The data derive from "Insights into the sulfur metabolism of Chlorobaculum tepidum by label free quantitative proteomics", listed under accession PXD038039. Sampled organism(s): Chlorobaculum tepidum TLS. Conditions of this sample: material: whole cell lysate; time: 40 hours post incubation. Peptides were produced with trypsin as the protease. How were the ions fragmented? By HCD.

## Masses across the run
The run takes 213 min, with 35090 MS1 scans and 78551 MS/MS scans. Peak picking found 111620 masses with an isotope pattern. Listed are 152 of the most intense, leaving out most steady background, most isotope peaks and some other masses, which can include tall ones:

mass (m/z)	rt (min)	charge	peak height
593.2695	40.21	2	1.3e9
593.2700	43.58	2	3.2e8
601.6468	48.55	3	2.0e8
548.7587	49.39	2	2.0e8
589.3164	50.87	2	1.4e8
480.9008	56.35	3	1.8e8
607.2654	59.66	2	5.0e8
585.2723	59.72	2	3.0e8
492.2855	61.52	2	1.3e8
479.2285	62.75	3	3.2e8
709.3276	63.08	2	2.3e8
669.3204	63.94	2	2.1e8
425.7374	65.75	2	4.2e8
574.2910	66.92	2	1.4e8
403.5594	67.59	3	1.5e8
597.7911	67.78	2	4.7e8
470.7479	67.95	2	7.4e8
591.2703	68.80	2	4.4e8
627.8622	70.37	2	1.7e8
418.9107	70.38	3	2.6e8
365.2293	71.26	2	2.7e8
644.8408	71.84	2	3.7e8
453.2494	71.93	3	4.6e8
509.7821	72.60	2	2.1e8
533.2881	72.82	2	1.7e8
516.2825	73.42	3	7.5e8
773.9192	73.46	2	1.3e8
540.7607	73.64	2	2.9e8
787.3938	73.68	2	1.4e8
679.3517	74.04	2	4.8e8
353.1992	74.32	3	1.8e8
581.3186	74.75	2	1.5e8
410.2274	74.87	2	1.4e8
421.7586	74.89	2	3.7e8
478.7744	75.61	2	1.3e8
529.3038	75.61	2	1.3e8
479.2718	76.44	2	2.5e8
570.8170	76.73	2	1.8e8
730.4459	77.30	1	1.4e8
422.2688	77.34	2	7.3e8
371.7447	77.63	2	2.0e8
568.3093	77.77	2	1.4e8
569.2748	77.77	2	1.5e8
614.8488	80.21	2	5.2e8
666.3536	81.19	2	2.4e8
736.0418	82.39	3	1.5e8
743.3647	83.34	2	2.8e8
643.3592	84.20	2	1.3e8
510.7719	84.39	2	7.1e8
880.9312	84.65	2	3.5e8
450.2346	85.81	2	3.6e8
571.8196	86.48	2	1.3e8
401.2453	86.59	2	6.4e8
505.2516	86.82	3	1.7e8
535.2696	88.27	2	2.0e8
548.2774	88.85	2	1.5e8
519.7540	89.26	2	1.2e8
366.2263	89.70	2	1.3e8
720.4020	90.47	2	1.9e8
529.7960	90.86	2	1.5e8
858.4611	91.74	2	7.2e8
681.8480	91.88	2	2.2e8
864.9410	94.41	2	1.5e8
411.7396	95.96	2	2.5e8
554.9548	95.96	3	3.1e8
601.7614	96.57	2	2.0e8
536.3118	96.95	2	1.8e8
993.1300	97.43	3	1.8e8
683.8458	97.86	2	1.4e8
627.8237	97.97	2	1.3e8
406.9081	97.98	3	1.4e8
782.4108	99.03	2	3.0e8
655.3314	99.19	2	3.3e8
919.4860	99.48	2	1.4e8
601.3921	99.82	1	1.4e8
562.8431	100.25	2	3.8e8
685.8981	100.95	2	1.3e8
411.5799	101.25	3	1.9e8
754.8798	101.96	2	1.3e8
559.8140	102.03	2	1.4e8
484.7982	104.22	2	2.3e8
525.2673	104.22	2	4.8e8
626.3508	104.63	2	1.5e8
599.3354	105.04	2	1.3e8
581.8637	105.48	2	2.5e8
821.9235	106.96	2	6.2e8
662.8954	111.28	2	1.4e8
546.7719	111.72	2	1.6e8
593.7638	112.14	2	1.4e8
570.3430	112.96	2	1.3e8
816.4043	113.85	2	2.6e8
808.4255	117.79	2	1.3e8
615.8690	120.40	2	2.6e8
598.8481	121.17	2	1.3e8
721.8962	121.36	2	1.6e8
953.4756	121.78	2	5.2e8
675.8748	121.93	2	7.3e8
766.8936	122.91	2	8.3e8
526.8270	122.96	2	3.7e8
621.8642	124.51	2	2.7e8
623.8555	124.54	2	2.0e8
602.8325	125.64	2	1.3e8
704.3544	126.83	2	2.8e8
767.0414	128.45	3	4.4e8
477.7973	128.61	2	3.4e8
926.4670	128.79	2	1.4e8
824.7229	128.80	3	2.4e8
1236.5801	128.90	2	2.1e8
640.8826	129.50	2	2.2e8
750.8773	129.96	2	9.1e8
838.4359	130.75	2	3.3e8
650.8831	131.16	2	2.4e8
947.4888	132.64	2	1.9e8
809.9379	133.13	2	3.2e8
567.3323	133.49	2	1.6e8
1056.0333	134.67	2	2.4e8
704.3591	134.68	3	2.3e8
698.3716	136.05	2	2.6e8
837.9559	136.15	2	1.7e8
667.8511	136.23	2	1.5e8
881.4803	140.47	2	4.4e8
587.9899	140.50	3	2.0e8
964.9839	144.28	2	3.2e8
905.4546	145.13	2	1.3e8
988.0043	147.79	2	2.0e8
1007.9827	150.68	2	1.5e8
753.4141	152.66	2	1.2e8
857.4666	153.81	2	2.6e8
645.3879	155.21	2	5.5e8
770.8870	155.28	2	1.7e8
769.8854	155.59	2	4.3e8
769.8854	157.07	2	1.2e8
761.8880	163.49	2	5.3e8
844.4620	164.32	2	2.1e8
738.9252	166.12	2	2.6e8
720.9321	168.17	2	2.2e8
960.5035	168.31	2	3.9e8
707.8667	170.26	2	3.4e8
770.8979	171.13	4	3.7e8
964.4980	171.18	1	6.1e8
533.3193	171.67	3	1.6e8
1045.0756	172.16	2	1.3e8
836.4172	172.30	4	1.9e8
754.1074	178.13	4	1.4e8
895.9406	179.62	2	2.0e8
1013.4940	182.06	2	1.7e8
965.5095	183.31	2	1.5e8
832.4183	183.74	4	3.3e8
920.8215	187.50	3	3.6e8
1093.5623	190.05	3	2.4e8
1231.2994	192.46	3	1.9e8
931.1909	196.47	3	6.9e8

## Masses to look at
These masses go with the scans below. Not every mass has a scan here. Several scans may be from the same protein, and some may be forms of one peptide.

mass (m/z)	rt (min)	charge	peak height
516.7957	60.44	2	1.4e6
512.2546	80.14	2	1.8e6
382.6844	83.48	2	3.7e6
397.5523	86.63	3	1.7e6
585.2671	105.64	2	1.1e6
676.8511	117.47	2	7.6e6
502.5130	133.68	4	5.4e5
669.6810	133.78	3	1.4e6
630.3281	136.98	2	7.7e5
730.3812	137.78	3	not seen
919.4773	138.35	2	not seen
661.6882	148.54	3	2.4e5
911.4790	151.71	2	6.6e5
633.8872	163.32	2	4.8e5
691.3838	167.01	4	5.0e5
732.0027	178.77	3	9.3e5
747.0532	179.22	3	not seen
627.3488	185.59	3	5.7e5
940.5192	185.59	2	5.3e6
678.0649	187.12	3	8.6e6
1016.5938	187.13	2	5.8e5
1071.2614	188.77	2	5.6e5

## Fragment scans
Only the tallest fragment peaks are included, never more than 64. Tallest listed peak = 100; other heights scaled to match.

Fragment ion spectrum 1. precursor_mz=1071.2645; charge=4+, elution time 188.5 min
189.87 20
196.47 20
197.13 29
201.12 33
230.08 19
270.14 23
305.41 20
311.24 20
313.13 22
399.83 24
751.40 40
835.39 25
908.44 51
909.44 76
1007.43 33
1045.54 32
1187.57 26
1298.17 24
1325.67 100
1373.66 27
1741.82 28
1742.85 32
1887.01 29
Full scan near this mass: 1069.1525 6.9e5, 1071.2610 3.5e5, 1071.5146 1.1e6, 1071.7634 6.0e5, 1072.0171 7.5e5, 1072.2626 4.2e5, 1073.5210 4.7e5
Annotated peaks: no ion series assigned
First choice: no peptide assigned

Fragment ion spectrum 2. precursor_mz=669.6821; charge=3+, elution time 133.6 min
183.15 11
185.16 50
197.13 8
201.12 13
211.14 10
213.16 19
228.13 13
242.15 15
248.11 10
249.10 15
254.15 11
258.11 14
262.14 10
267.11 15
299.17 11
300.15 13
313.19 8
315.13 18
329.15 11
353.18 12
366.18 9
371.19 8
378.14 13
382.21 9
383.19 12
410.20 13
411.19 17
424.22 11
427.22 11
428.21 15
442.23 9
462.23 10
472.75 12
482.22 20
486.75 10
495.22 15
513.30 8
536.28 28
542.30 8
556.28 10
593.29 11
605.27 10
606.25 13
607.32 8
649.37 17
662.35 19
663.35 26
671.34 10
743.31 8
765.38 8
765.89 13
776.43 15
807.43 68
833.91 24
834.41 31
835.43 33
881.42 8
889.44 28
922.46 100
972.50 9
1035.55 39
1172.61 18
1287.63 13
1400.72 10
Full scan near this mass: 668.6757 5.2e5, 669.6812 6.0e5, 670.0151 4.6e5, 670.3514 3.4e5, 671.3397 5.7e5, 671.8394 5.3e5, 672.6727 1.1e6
Annotated peaks:
536.28,y4
649.37,y5
807.43,y7
922.46,y8
1035.55,y9
1172.61,y10
1287.63,y11
1400.72,y12
765.38,y13++
833.91,y14++
556.28,y14+++
213.16,b2
607.32,b5
835.43,b7
972.50,b8
486.75,b8++
889.44,y15-NH3++
185.16,a2
242.15,int(LQ)
249.10,int(HE-H2O)
267.11,int(HE)
366.18,int(IDH)
495.22,int(HEID)
765.89,y13++ isotope
834.41,y14++ isotope
First choice: VLQHEIDHLDGTLFVDR
Match probability: 99%

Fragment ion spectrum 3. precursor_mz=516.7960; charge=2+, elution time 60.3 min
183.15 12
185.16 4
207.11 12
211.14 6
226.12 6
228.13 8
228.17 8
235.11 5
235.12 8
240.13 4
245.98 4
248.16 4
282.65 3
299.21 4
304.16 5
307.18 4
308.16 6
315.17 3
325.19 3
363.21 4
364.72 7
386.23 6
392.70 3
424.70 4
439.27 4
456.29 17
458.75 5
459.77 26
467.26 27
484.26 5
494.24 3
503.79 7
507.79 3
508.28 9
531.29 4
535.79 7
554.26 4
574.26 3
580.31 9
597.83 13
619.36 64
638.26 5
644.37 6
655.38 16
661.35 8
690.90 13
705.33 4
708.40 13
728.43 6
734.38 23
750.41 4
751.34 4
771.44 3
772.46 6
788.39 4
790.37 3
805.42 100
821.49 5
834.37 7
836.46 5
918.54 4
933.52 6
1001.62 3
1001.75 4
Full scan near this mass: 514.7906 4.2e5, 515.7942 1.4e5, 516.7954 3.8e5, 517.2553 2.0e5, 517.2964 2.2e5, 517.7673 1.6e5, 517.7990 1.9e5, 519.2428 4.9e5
Annotated peaks:
456.29,y4
619.36,y5
734.38,y6
805.42,y7
933.52,y8
467.26,y8++
228.17,b2
299.21,b3
439.27,y4-NH3
788.39,y7-NH3
458.75,y8-NH3++
211.14,b2-NH3
507.79,parent-H2O++
508.28,parent-NH3++
315.17,int(KAD)
First choice: VKADYPLAR
Match probability: 99%

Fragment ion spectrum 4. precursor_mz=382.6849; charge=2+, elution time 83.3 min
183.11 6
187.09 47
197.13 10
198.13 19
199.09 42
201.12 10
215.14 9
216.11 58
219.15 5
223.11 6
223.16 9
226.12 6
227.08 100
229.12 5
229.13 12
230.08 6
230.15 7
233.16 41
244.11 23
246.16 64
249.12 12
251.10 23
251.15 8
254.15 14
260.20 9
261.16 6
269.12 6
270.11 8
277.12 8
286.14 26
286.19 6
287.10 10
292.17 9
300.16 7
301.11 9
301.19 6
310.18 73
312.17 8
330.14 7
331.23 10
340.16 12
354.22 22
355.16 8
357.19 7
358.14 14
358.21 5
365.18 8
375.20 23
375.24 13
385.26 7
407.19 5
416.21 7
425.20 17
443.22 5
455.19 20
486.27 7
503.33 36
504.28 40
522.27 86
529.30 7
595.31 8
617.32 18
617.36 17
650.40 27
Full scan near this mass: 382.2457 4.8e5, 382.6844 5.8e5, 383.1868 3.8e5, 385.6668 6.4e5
Annotated peaks: no ion series assigned
First choice: no peptide assigned

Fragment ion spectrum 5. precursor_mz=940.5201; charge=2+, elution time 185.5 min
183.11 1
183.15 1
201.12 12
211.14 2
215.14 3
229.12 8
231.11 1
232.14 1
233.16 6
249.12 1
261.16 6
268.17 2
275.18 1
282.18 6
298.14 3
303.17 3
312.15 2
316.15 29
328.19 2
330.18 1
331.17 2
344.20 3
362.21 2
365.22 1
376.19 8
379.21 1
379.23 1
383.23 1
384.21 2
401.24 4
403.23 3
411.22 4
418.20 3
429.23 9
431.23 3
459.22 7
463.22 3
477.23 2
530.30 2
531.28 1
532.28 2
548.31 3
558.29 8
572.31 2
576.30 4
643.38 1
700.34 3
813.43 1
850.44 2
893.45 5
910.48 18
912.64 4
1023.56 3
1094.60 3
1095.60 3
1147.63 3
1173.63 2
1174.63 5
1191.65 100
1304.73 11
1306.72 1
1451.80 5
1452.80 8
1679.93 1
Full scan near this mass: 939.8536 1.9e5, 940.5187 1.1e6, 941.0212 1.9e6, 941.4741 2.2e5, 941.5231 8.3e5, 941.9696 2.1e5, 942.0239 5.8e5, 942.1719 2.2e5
Annotated peaks:
232.14,y2
379.21,y3
700.34,y6
813.43,y7
910.48,y8
1023.56,y9
1094.60,y10
1191.65,y11
1304.73,y12
1451.80,y13
1679.93,y15
201.12,b2
316.15,b3
429.23,b4
576.30,b5
893.45,y8-NH3
1174.63,y11-NH3
183.11,b2-H2O
298.14,b3-H2O
411.22,b4-H2O
558.29,b5-H2O
401.24,a4
548.31,a5
183.15,int(IP-CO)
211.14,int(IP)
229.12,int(DL)
231.11,int(TF-H2O)
233.16,int(LF-CO)
249.12,int(TF)
261.16,int(LF)
268.17,int(PLG)
282.18,int(IPA)
328.19,int(VDL)
376.19,int(DLF)
379.23,int(PALP)
431.23,int(PLGY)
532.28,int(PLGYT)
1095.60,y10 isotope
1452.80,y13 isotope
First choice: TVDLFIPALPLGYTFGR
Match probability: 99%

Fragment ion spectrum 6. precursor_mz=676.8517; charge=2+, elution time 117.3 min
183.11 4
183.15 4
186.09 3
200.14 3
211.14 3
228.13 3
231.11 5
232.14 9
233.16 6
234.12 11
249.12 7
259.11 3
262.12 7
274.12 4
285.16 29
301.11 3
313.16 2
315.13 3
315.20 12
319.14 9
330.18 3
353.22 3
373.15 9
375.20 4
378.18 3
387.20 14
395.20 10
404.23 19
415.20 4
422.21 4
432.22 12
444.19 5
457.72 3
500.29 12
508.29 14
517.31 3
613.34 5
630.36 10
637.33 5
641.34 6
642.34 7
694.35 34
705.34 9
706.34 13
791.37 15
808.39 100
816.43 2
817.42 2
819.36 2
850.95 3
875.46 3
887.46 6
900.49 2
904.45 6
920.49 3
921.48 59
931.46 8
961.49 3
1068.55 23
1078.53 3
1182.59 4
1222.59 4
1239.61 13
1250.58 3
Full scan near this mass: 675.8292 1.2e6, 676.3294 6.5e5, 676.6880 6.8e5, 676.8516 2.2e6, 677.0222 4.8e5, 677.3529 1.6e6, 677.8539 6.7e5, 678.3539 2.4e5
Annotated peaks:
232.14,y2
395.20,y3
508.29,y4
637.33,y5
694.35,y6
808.39,y7
921.48,y8
1068.55,y9
1182.59,y10
1239.61,y11
285.16,b3
432.22,b4
378.18,y3-NH3
791.37,y7-NH3
904.45,y8-NH3
1222.59,y11-NH3
415.20,b4-NH3
641.34,b6-H2O
404.23,a4
200.14,int(IN-CO)
228.13,int(IN)
234.12,int(NF-CO)
262.12,int(NF)
301.11,int(NGE)
319.14,int(GNF)
375.20,int(NFI)
First choice: LGNFINGELYGR
Match probability: 99%

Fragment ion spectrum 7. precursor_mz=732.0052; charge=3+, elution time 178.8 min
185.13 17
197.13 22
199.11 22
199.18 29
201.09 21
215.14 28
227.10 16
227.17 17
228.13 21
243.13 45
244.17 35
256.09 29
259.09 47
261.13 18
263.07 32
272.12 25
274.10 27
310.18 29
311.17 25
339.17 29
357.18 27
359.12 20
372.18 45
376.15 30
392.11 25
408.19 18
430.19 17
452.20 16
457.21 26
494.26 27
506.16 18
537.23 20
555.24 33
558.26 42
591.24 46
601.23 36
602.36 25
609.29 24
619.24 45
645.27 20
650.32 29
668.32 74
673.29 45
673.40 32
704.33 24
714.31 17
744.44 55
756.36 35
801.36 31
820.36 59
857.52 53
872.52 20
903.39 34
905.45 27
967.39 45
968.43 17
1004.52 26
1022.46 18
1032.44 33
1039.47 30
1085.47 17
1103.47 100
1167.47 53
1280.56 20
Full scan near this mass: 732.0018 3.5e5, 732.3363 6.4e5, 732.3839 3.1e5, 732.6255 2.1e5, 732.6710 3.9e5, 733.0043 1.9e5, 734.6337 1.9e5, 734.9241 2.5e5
Annotated peaks:
310.18,y2
457.21,y3
558.26,y4
673.29,y5
820.36,y6
967.39,y7
1167.47,y9
1280.56,y10
272.12,b3
430.19,b5
801.36,b8
494.26,y4-CH4SO
609.29,y5-CH4SO
756.36,y6-CH4SO
903.39,y7-CH4SO
1032.44,y8-CH4SO
1103.47,y9-CH4SO
First choice: GVDSAIEELIAEM(ox)FDTM(ox)YK
Match probability: 99%

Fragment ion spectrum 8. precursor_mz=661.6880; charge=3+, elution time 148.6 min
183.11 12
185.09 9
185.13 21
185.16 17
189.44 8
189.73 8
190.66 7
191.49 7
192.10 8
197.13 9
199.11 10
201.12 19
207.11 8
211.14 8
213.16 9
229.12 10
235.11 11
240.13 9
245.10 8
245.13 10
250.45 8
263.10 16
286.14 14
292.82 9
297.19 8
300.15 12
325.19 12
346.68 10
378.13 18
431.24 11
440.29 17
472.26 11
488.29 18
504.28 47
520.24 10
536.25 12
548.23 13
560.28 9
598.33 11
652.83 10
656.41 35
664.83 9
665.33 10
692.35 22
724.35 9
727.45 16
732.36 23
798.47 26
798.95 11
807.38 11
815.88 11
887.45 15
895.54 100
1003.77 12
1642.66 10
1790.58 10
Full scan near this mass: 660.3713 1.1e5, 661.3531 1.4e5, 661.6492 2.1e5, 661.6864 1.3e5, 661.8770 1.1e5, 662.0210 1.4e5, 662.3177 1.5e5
Annotated peaks:
656.41,y6
727.45,y7
895.54,y9
201.12,b2
183.11,b2-H2O
240.13,int(PAA)
First choice: VTTSAIGM(ox)YFPAAPTVALR at M+1
Match probability: 60%

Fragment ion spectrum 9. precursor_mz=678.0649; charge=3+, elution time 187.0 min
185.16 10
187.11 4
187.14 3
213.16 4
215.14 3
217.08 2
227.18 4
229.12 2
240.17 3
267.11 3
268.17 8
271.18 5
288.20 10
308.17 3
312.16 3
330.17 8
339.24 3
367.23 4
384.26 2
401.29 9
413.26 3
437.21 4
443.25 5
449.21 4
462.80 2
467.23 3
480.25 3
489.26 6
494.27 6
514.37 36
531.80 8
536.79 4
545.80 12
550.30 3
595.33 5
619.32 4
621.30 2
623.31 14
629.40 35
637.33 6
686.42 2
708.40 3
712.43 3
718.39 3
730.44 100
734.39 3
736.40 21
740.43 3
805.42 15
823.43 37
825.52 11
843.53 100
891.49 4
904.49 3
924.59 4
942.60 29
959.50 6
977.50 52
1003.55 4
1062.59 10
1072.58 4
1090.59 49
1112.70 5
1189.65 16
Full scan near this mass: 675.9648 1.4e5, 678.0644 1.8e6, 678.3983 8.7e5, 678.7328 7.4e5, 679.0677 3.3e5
Annotated peaks:
288.20,y2
401.29,y3
514.37,y4
629.40,y5
730.44,y6
843.53,y7
942.60,y8
1112.70,y10
187.11,b2
494.27,b5
623.31,b6
736.40,b7
823.43,b8
977.50,b10
489.26,b10++
1090.59,b11
545.80,b11++
1189.65,b12
595.33,b12++
271.18,y2-NH3
384.26,y3-NH3
712.43,y6-H2O
825.52,y7-H2O
413.26,y7-H2O++
924.59,y8-H2O
462.80,y8-H2O++
718.39,b7-H2O
805.42,b8-H2O
959.50,b10-H2O
480.25,b10-H2O++
1072.58,b11-H2O
536.79,b11-H2O++
708.40,a7
1062.59,a11
185.16,int(LV-CO)
187.14,int(LT-CO)
213.16,int(LV)
215.14,int(LT)
217.08,int(TD)
227.18,int(LL)
229.12,int(DL)
267.11,int(HE)
268.17,int(PGL)
308.17,int(GIH)
312.16,int(ELS-H2O)
330.17,int(ELS)
367.23,int(PGLV)
437.21,int(GIHE)
443.25,int(LTDL)
467.23,int(HELS)
First choice: SVGIHELSPGLVLTDLLLR
Match probability: 99%

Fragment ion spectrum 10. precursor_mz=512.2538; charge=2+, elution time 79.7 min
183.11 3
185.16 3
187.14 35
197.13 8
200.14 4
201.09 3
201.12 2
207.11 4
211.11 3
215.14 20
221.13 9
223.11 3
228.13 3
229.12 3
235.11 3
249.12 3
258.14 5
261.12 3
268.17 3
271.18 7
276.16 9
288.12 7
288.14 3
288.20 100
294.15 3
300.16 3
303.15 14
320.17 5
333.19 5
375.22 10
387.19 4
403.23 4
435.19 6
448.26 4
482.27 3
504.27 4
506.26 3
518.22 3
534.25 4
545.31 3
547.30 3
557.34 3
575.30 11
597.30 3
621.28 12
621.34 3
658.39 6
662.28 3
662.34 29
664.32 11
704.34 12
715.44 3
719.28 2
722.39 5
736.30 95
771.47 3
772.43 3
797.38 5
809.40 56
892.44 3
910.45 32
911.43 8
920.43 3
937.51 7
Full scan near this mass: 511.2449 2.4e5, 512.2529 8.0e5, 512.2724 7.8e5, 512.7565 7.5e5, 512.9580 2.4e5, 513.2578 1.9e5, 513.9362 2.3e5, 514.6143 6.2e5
Annotated peaks:
288.20,y2
403.23,y3
704.34,y5
320.17,b2
621.28,b4
736.30,b5
271.18,y2-NH3
303.15,b2-NH3
719.28,b5-NH3
First choice: YRWDDIR
Match probability: 98%
Probable second peptide in the scan: ITFSAEVEK [z=2] - b2 215.14, y2 276.16, y3 375.22, y4 504.27, y5 575.30, y6 662.34, y7 809.40, y8 910.45

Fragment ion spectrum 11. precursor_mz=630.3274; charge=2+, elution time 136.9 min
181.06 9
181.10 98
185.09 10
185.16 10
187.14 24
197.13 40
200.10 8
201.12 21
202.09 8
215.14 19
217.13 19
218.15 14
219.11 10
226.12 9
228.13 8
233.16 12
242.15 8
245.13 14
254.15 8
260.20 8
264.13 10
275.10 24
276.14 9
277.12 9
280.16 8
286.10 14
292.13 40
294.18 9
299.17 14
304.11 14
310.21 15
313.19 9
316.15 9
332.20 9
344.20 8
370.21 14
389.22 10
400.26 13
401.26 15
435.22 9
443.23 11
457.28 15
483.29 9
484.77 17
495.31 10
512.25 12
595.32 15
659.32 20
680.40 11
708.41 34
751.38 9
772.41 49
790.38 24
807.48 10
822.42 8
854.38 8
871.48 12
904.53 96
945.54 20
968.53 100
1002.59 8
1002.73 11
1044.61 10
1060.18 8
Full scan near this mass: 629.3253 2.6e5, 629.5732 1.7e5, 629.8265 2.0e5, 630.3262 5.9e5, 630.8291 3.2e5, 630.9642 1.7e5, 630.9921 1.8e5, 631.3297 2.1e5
Annotated peaks:
218.15,y2
512.25,y4
659.32,y5
772.41,y6
871.48,y7
968.53,y8
484.77,y8++
292.13,b2
201.12,y2-NH3
595.32,y5-CH4SO
708.41,y6-CH4SO
807.48,y7-CH4SO
904.53,y8-CH4SO
275.10,b2-NH3
264.13,a2
310.21,int(PVL)
457.28,int(PVLF)
751.38,int(PVLFM(ox)F)
First choice: YQPVLFM(ox)FAK
Match probability: 99%

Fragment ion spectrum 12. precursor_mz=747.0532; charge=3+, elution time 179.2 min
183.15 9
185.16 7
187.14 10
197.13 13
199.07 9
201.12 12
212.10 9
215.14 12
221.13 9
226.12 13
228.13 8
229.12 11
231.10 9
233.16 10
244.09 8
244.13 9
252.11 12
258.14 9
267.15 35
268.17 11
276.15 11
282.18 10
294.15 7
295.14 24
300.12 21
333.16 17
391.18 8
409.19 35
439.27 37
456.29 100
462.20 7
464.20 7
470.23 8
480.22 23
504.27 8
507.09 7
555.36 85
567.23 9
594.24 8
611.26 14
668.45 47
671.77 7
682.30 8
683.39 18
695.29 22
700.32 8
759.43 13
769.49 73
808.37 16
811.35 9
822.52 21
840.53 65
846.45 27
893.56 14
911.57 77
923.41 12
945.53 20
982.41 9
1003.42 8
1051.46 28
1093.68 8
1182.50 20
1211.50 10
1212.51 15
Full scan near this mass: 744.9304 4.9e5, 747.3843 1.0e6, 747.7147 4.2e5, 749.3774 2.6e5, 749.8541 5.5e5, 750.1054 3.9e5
Annotated peaks:
456.29,y4
555.36,y5
668.45,y6
769.49,y7
840.53,y8
911.57,y9
295.14,b2
409.19,b3
480.22,b4
611.26,b5
682.30,b6
811.35,b7
439.27,y4-NH3
822.52,y8-H2O
893.56,y9-H2O
1093.68,y11-H2O
594.24,b5-NH3
1211.50,b11-H2O
267.15,a2
187.14,int(TL-CO)
197.13,int(VP)
201.12,int(TV)
215.14,int(TL)
226.12,int(AAT-H2O)
231.10,int(ET)
244.13,int(AAT)
268.17,int(VPA)
282.18,int(PAI)
333.16,int(FNA)
464.20,int(FNAM)
First choice: FFNAMAETSETVAATLVPAIR
Match probability: 99%
Probable second peptide in the scan: NHWEQIDQMLVSAALLDEK [z=3] - b2 252.11, y2 276.15, y3 391.18, y4 504.27, b4 567.23, b5 695.29, y7 759.43, b6 808.37, y8 846.45, b7 923.41, y9 945.53, b8 1051.46, b9 1182.50

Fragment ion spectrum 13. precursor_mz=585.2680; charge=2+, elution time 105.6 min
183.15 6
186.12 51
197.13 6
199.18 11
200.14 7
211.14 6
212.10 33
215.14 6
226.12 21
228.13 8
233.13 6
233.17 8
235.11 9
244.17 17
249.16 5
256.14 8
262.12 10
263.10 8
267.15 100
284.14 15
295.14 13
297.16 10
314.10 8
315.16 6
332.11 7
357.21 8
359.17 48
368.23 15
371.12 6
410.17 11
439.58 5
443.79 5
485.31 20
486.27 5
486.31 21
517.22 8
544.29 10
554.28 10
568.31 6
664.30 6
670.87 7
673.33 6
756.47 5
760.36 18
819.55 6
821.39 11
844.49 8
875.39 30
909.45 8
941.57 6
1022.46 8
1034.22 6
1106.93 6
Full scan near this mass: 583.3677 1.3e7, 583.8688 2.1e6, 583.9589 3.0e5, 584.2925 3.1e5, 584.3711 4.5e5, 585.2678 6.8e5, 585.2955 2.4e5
Annotated peaks:
262.12,y2
359.17,y3
544.29,y5
673.33,y6
760.36,y7
875.39,y8
1022.46,y9
295.14,b2
410.17,b3
267.15,a2
297.16,int(EGK-H2O)
314.10,int(DSE-H2O)
315.16,int(EGK)
332.11,int(DSE)
First choice: FFDSEGKPWG
Match probability: 99%

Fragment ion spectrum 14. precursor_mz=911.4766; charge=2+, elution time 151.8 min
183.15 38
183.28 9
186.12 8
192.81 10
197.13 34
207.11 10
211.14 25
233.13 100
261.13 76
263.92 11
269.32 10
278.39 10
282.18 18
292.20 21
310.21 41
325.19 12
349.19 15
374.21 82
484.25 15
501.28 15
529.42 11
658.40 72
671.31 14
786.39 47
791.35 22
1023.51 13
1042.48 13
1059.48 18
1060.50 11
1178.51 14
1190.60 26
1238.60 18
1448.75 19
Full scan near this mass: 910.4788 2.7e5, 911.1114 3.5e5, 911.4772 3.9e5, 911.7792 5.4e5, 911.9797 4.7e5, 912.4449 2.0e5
Annotated peaks:
349.19,y3
658.40,y6
1023.51,y9
1238.60,y11
1448.75,y13
261.13,b2
374.21,b3
197.13,b2-CH4SO
310.21,b3-CH4SO
233.13,a2
183.15,int(LP-CO)
211.14,int(LP)
325.19,int(PIN)
First choice: M(ox)ILPINTYSDPVLAMK
Match probability: 90%

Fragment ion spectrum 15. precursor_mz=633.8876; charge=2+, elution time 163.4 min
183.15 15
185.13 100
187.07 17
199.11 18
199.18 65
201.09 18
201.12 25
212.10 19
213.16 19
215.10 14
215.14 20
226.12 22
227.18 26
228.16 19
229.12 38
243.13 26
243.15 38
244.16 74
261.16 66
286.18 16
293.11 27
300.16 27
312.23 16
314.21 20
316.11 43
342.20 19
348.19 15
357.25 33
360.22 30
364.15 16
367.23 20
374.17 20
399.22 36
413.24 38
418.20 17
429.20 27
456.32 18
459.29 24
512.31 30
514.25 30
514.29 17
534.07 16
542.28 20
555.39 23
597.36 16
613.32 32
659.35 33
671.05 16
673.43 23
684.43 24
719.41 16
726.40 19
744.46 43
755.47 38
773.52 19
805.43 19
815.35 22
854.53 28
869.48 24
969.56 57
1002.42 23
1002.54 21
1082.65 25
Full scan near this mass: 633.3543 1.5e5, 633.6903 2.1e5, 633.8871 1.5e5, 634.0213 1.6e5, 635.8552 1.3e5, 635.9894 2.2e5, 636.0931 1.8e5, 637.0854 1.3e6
Annotated peaks:
244.16,y2
357.25,y3
456.32,y4
555.39,y5
684.43,y6
755.47,y7
854.53,y8
969.56,y9
1082.65,y10
185.13,b2
413.24,b4
512.31,b5
300.16,int(VAE)
312.23,int(VVL)
342.20,int(LLD)
399.22,int(LDVA)
First choice: ALLDVAEVVLPK
Match probability: 99%

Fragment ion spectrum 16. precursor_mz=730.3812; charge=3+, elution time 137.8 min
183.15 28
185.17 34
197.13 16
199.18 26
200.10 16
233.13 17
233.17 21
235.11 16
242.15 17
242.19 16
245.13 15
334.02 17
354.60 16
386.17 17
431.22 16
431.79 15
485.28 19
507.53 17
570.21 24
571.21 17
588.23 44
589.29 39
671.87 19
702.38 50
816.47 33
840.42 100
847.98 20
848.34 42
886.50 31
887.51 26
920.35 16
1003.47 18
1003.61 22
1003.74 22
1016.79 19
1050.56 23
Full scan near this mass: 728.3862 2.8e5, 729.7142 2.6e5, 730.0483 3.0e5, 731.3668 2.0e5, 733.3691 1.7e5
Annotated peaks: no ion series assigned
First choice: no reliable match

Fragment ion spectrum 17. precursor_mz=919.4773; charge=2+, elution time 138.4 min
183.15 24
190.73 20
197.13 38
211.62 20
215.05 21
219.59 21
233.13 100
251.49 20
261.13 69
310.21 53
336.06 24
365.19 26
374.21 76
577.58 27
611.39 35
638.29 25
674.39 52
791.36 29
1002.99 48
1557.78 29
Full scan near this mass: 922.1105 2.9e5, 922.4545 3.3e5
Compared with scan 14, this peptide measures about 16.00 Da heavier. The peaks in common include scan 14's b2 and b3. Shifted by that mass: scan 14's y3 to 365.19, y6 to 674.39.
Annotated peaks:
365.19,y3
674.39,y6
261.13,b2
374.21,b3
197.13,b2-CH4SO
310.21,b3-CH4SO
233.13,a2
First choice: M(ox)ILPINTYSDPVLAM(ox)K
Match probability: 90%

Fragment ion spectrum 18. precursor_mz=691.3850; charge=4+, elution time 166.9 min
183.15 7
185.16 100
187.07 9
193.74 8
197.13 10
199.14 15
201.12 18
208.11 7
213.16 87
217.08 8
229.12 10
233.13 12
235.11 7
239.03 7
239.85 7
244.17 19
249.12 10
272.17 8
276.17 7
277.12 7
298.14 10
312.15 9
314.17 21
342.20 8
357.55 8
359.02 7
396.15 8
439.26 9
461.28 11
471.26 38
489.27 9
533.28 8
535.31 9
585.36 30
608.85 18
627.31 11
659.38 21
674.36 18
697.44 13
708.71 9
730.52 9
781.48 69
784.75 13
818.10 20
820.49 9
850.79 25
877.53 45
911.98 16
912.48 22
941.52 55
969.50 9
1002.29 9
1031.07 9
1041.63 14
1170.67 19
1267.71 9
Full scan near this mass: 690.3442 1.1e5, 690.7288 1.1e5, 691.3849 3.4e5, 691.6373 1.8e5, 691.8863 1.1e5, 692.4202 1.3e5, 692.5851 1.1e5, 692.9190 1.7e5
Annotated peaks:
272.17,y2
697.44,y6
941.52,y8
471.26,y8++
535.31,y9++
608.85,y10++
911.98,y15++
708.71,y18+++
784.75,y20+++
850.79,y22+++
213.16,b2
877.53,y8-CH4SO
1267.71,y11-CH4SO
185.16,a2
314.17,int(VVD)
912.48,y15++ isotope
First choice: LVVVDISTIKEYADFKPM(ox)VVINPR
Match probability: 90%
Probable second peptide in the scan: LVEFLPVPVIEK [z=2] - b3 342.20, y5 585.36, y7 781.48, y9 1041.63, y10 1170.67

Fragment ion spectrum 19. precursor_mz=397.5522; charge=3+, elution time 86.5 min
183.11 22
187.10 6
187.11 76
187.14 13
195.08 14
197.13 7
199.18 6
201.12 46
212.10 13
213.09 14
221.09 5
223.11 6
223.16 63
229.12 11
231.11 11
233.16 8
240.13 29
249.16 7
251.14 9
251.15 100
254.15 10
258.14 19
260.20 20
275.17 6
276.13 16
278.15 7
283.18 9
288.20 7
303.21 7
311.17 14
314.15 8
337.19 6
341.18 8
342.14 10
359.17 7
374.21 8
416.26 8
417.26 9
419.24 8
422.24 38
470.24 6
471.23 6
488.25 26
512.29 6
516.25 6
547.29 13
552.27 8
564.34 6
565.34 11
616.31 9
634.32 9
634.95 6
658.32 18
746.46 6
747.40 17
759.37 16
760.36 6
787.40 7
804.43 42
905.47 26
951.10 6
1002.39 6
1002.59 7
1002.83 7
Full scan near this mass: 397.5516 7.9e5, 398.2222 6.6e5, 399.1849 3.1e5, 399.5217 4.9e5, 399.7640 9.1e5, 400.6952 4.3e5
Annotated peaks: no ion series assigned
First choice: not identified

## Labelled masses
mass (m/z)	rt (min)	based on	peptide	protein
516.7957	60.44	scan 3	VKADYPLAR	def
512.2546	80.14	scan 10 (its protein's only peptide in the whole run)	YRWDDIR	Uncharacterized protein (Q4W544) (rests on one peptide)
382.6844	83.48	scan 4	no label	-
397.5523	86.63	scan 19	no label	-
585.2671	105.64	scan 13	FFDSEGKPWG	Oxidoreductase, short chain dehydrogenase/reductase family (Q8KDB1)
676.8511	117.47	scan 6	LGNFINGELYGR	lgt
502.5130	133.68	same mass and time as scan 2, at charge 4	VLQHEIDHLDGTLFVDR	def
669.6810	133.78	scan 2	VLQHEIDHLDGTLFVDR	def
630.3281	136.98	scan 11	YQPVLFM(ox)FAK	Oxidoreductase, short chain dehydrogenase/reductase family (Q8KDB1)
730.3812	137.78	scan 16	no label	-
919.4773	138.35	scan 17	M(ox)ILPINTYSDPVLAM(ox)K	def
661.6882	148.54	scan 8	VTTSAIGM(ox)YFPAAPTVALR at M+1 (uncertain)	lgt, if the peptide is right
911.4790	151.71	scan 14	M(ox)ILPINTYSDPVLAMK	def
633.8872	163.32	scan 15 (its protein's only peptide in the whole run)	ALLDVAEVVLPK	A/G-specific adenine glycosylase, putative (Q8KD92) (rests on one peptide)
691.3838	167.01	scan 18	LVVVDISTIKEYADFKPM(ox)VVINPR	def
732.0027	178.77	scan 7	GVDSAIEELIAEM(ox)FDTM(ox)YK	def
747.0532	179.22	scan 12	FFNAMAETSETVAATLVPAIR	Oxidoreductase, short chain dehydrogenase/reductase family (Q8KDB1)
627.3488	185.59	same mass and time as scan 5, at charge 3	TVDLFIPALPLGYTFGR	lgt
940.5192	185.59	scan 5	TVDLFIPALPLGYTFGR	lgt
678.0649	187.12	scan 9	SVGIHELSPGLVLTDLLLR	Oxidoreductase, short chain dehydrogenase/reductase family (Q8KDB1)
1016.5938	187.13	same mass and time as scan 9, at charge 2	SVGIHELSPGLVLTDLLLR	Oxidoreductase, short chain dehydrogenase/reductase family (Q8KDB1)
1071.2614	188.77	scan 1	no label	-

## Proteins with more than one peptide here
- Scans 2, 3, 7, 14, 17 and 18: 5 peptides of Peptide deformylase (def, Q8KCG7). These scans cover residues 1-16, 22-40, 57-80, 133-149 and 170-178 of its 187 residues.
- Scans 5 and 6: 2 peptides of Phosphatidylglycerol--prolipoprotein diacylglyceryl transferase (lgt, Q8KDG0). These scans cover residues 142-170 of its 289 residues. Scan 8 may belong here too.
- Scans 9, 11, 12 and 13: 4 peptides of Oxidoreductase, short chain dehydrogenase/reductase family (CT1143, Q8KDB1). These scans cover residues 189-207, 216-236, 247-256 and 269-278 of its 278 residues.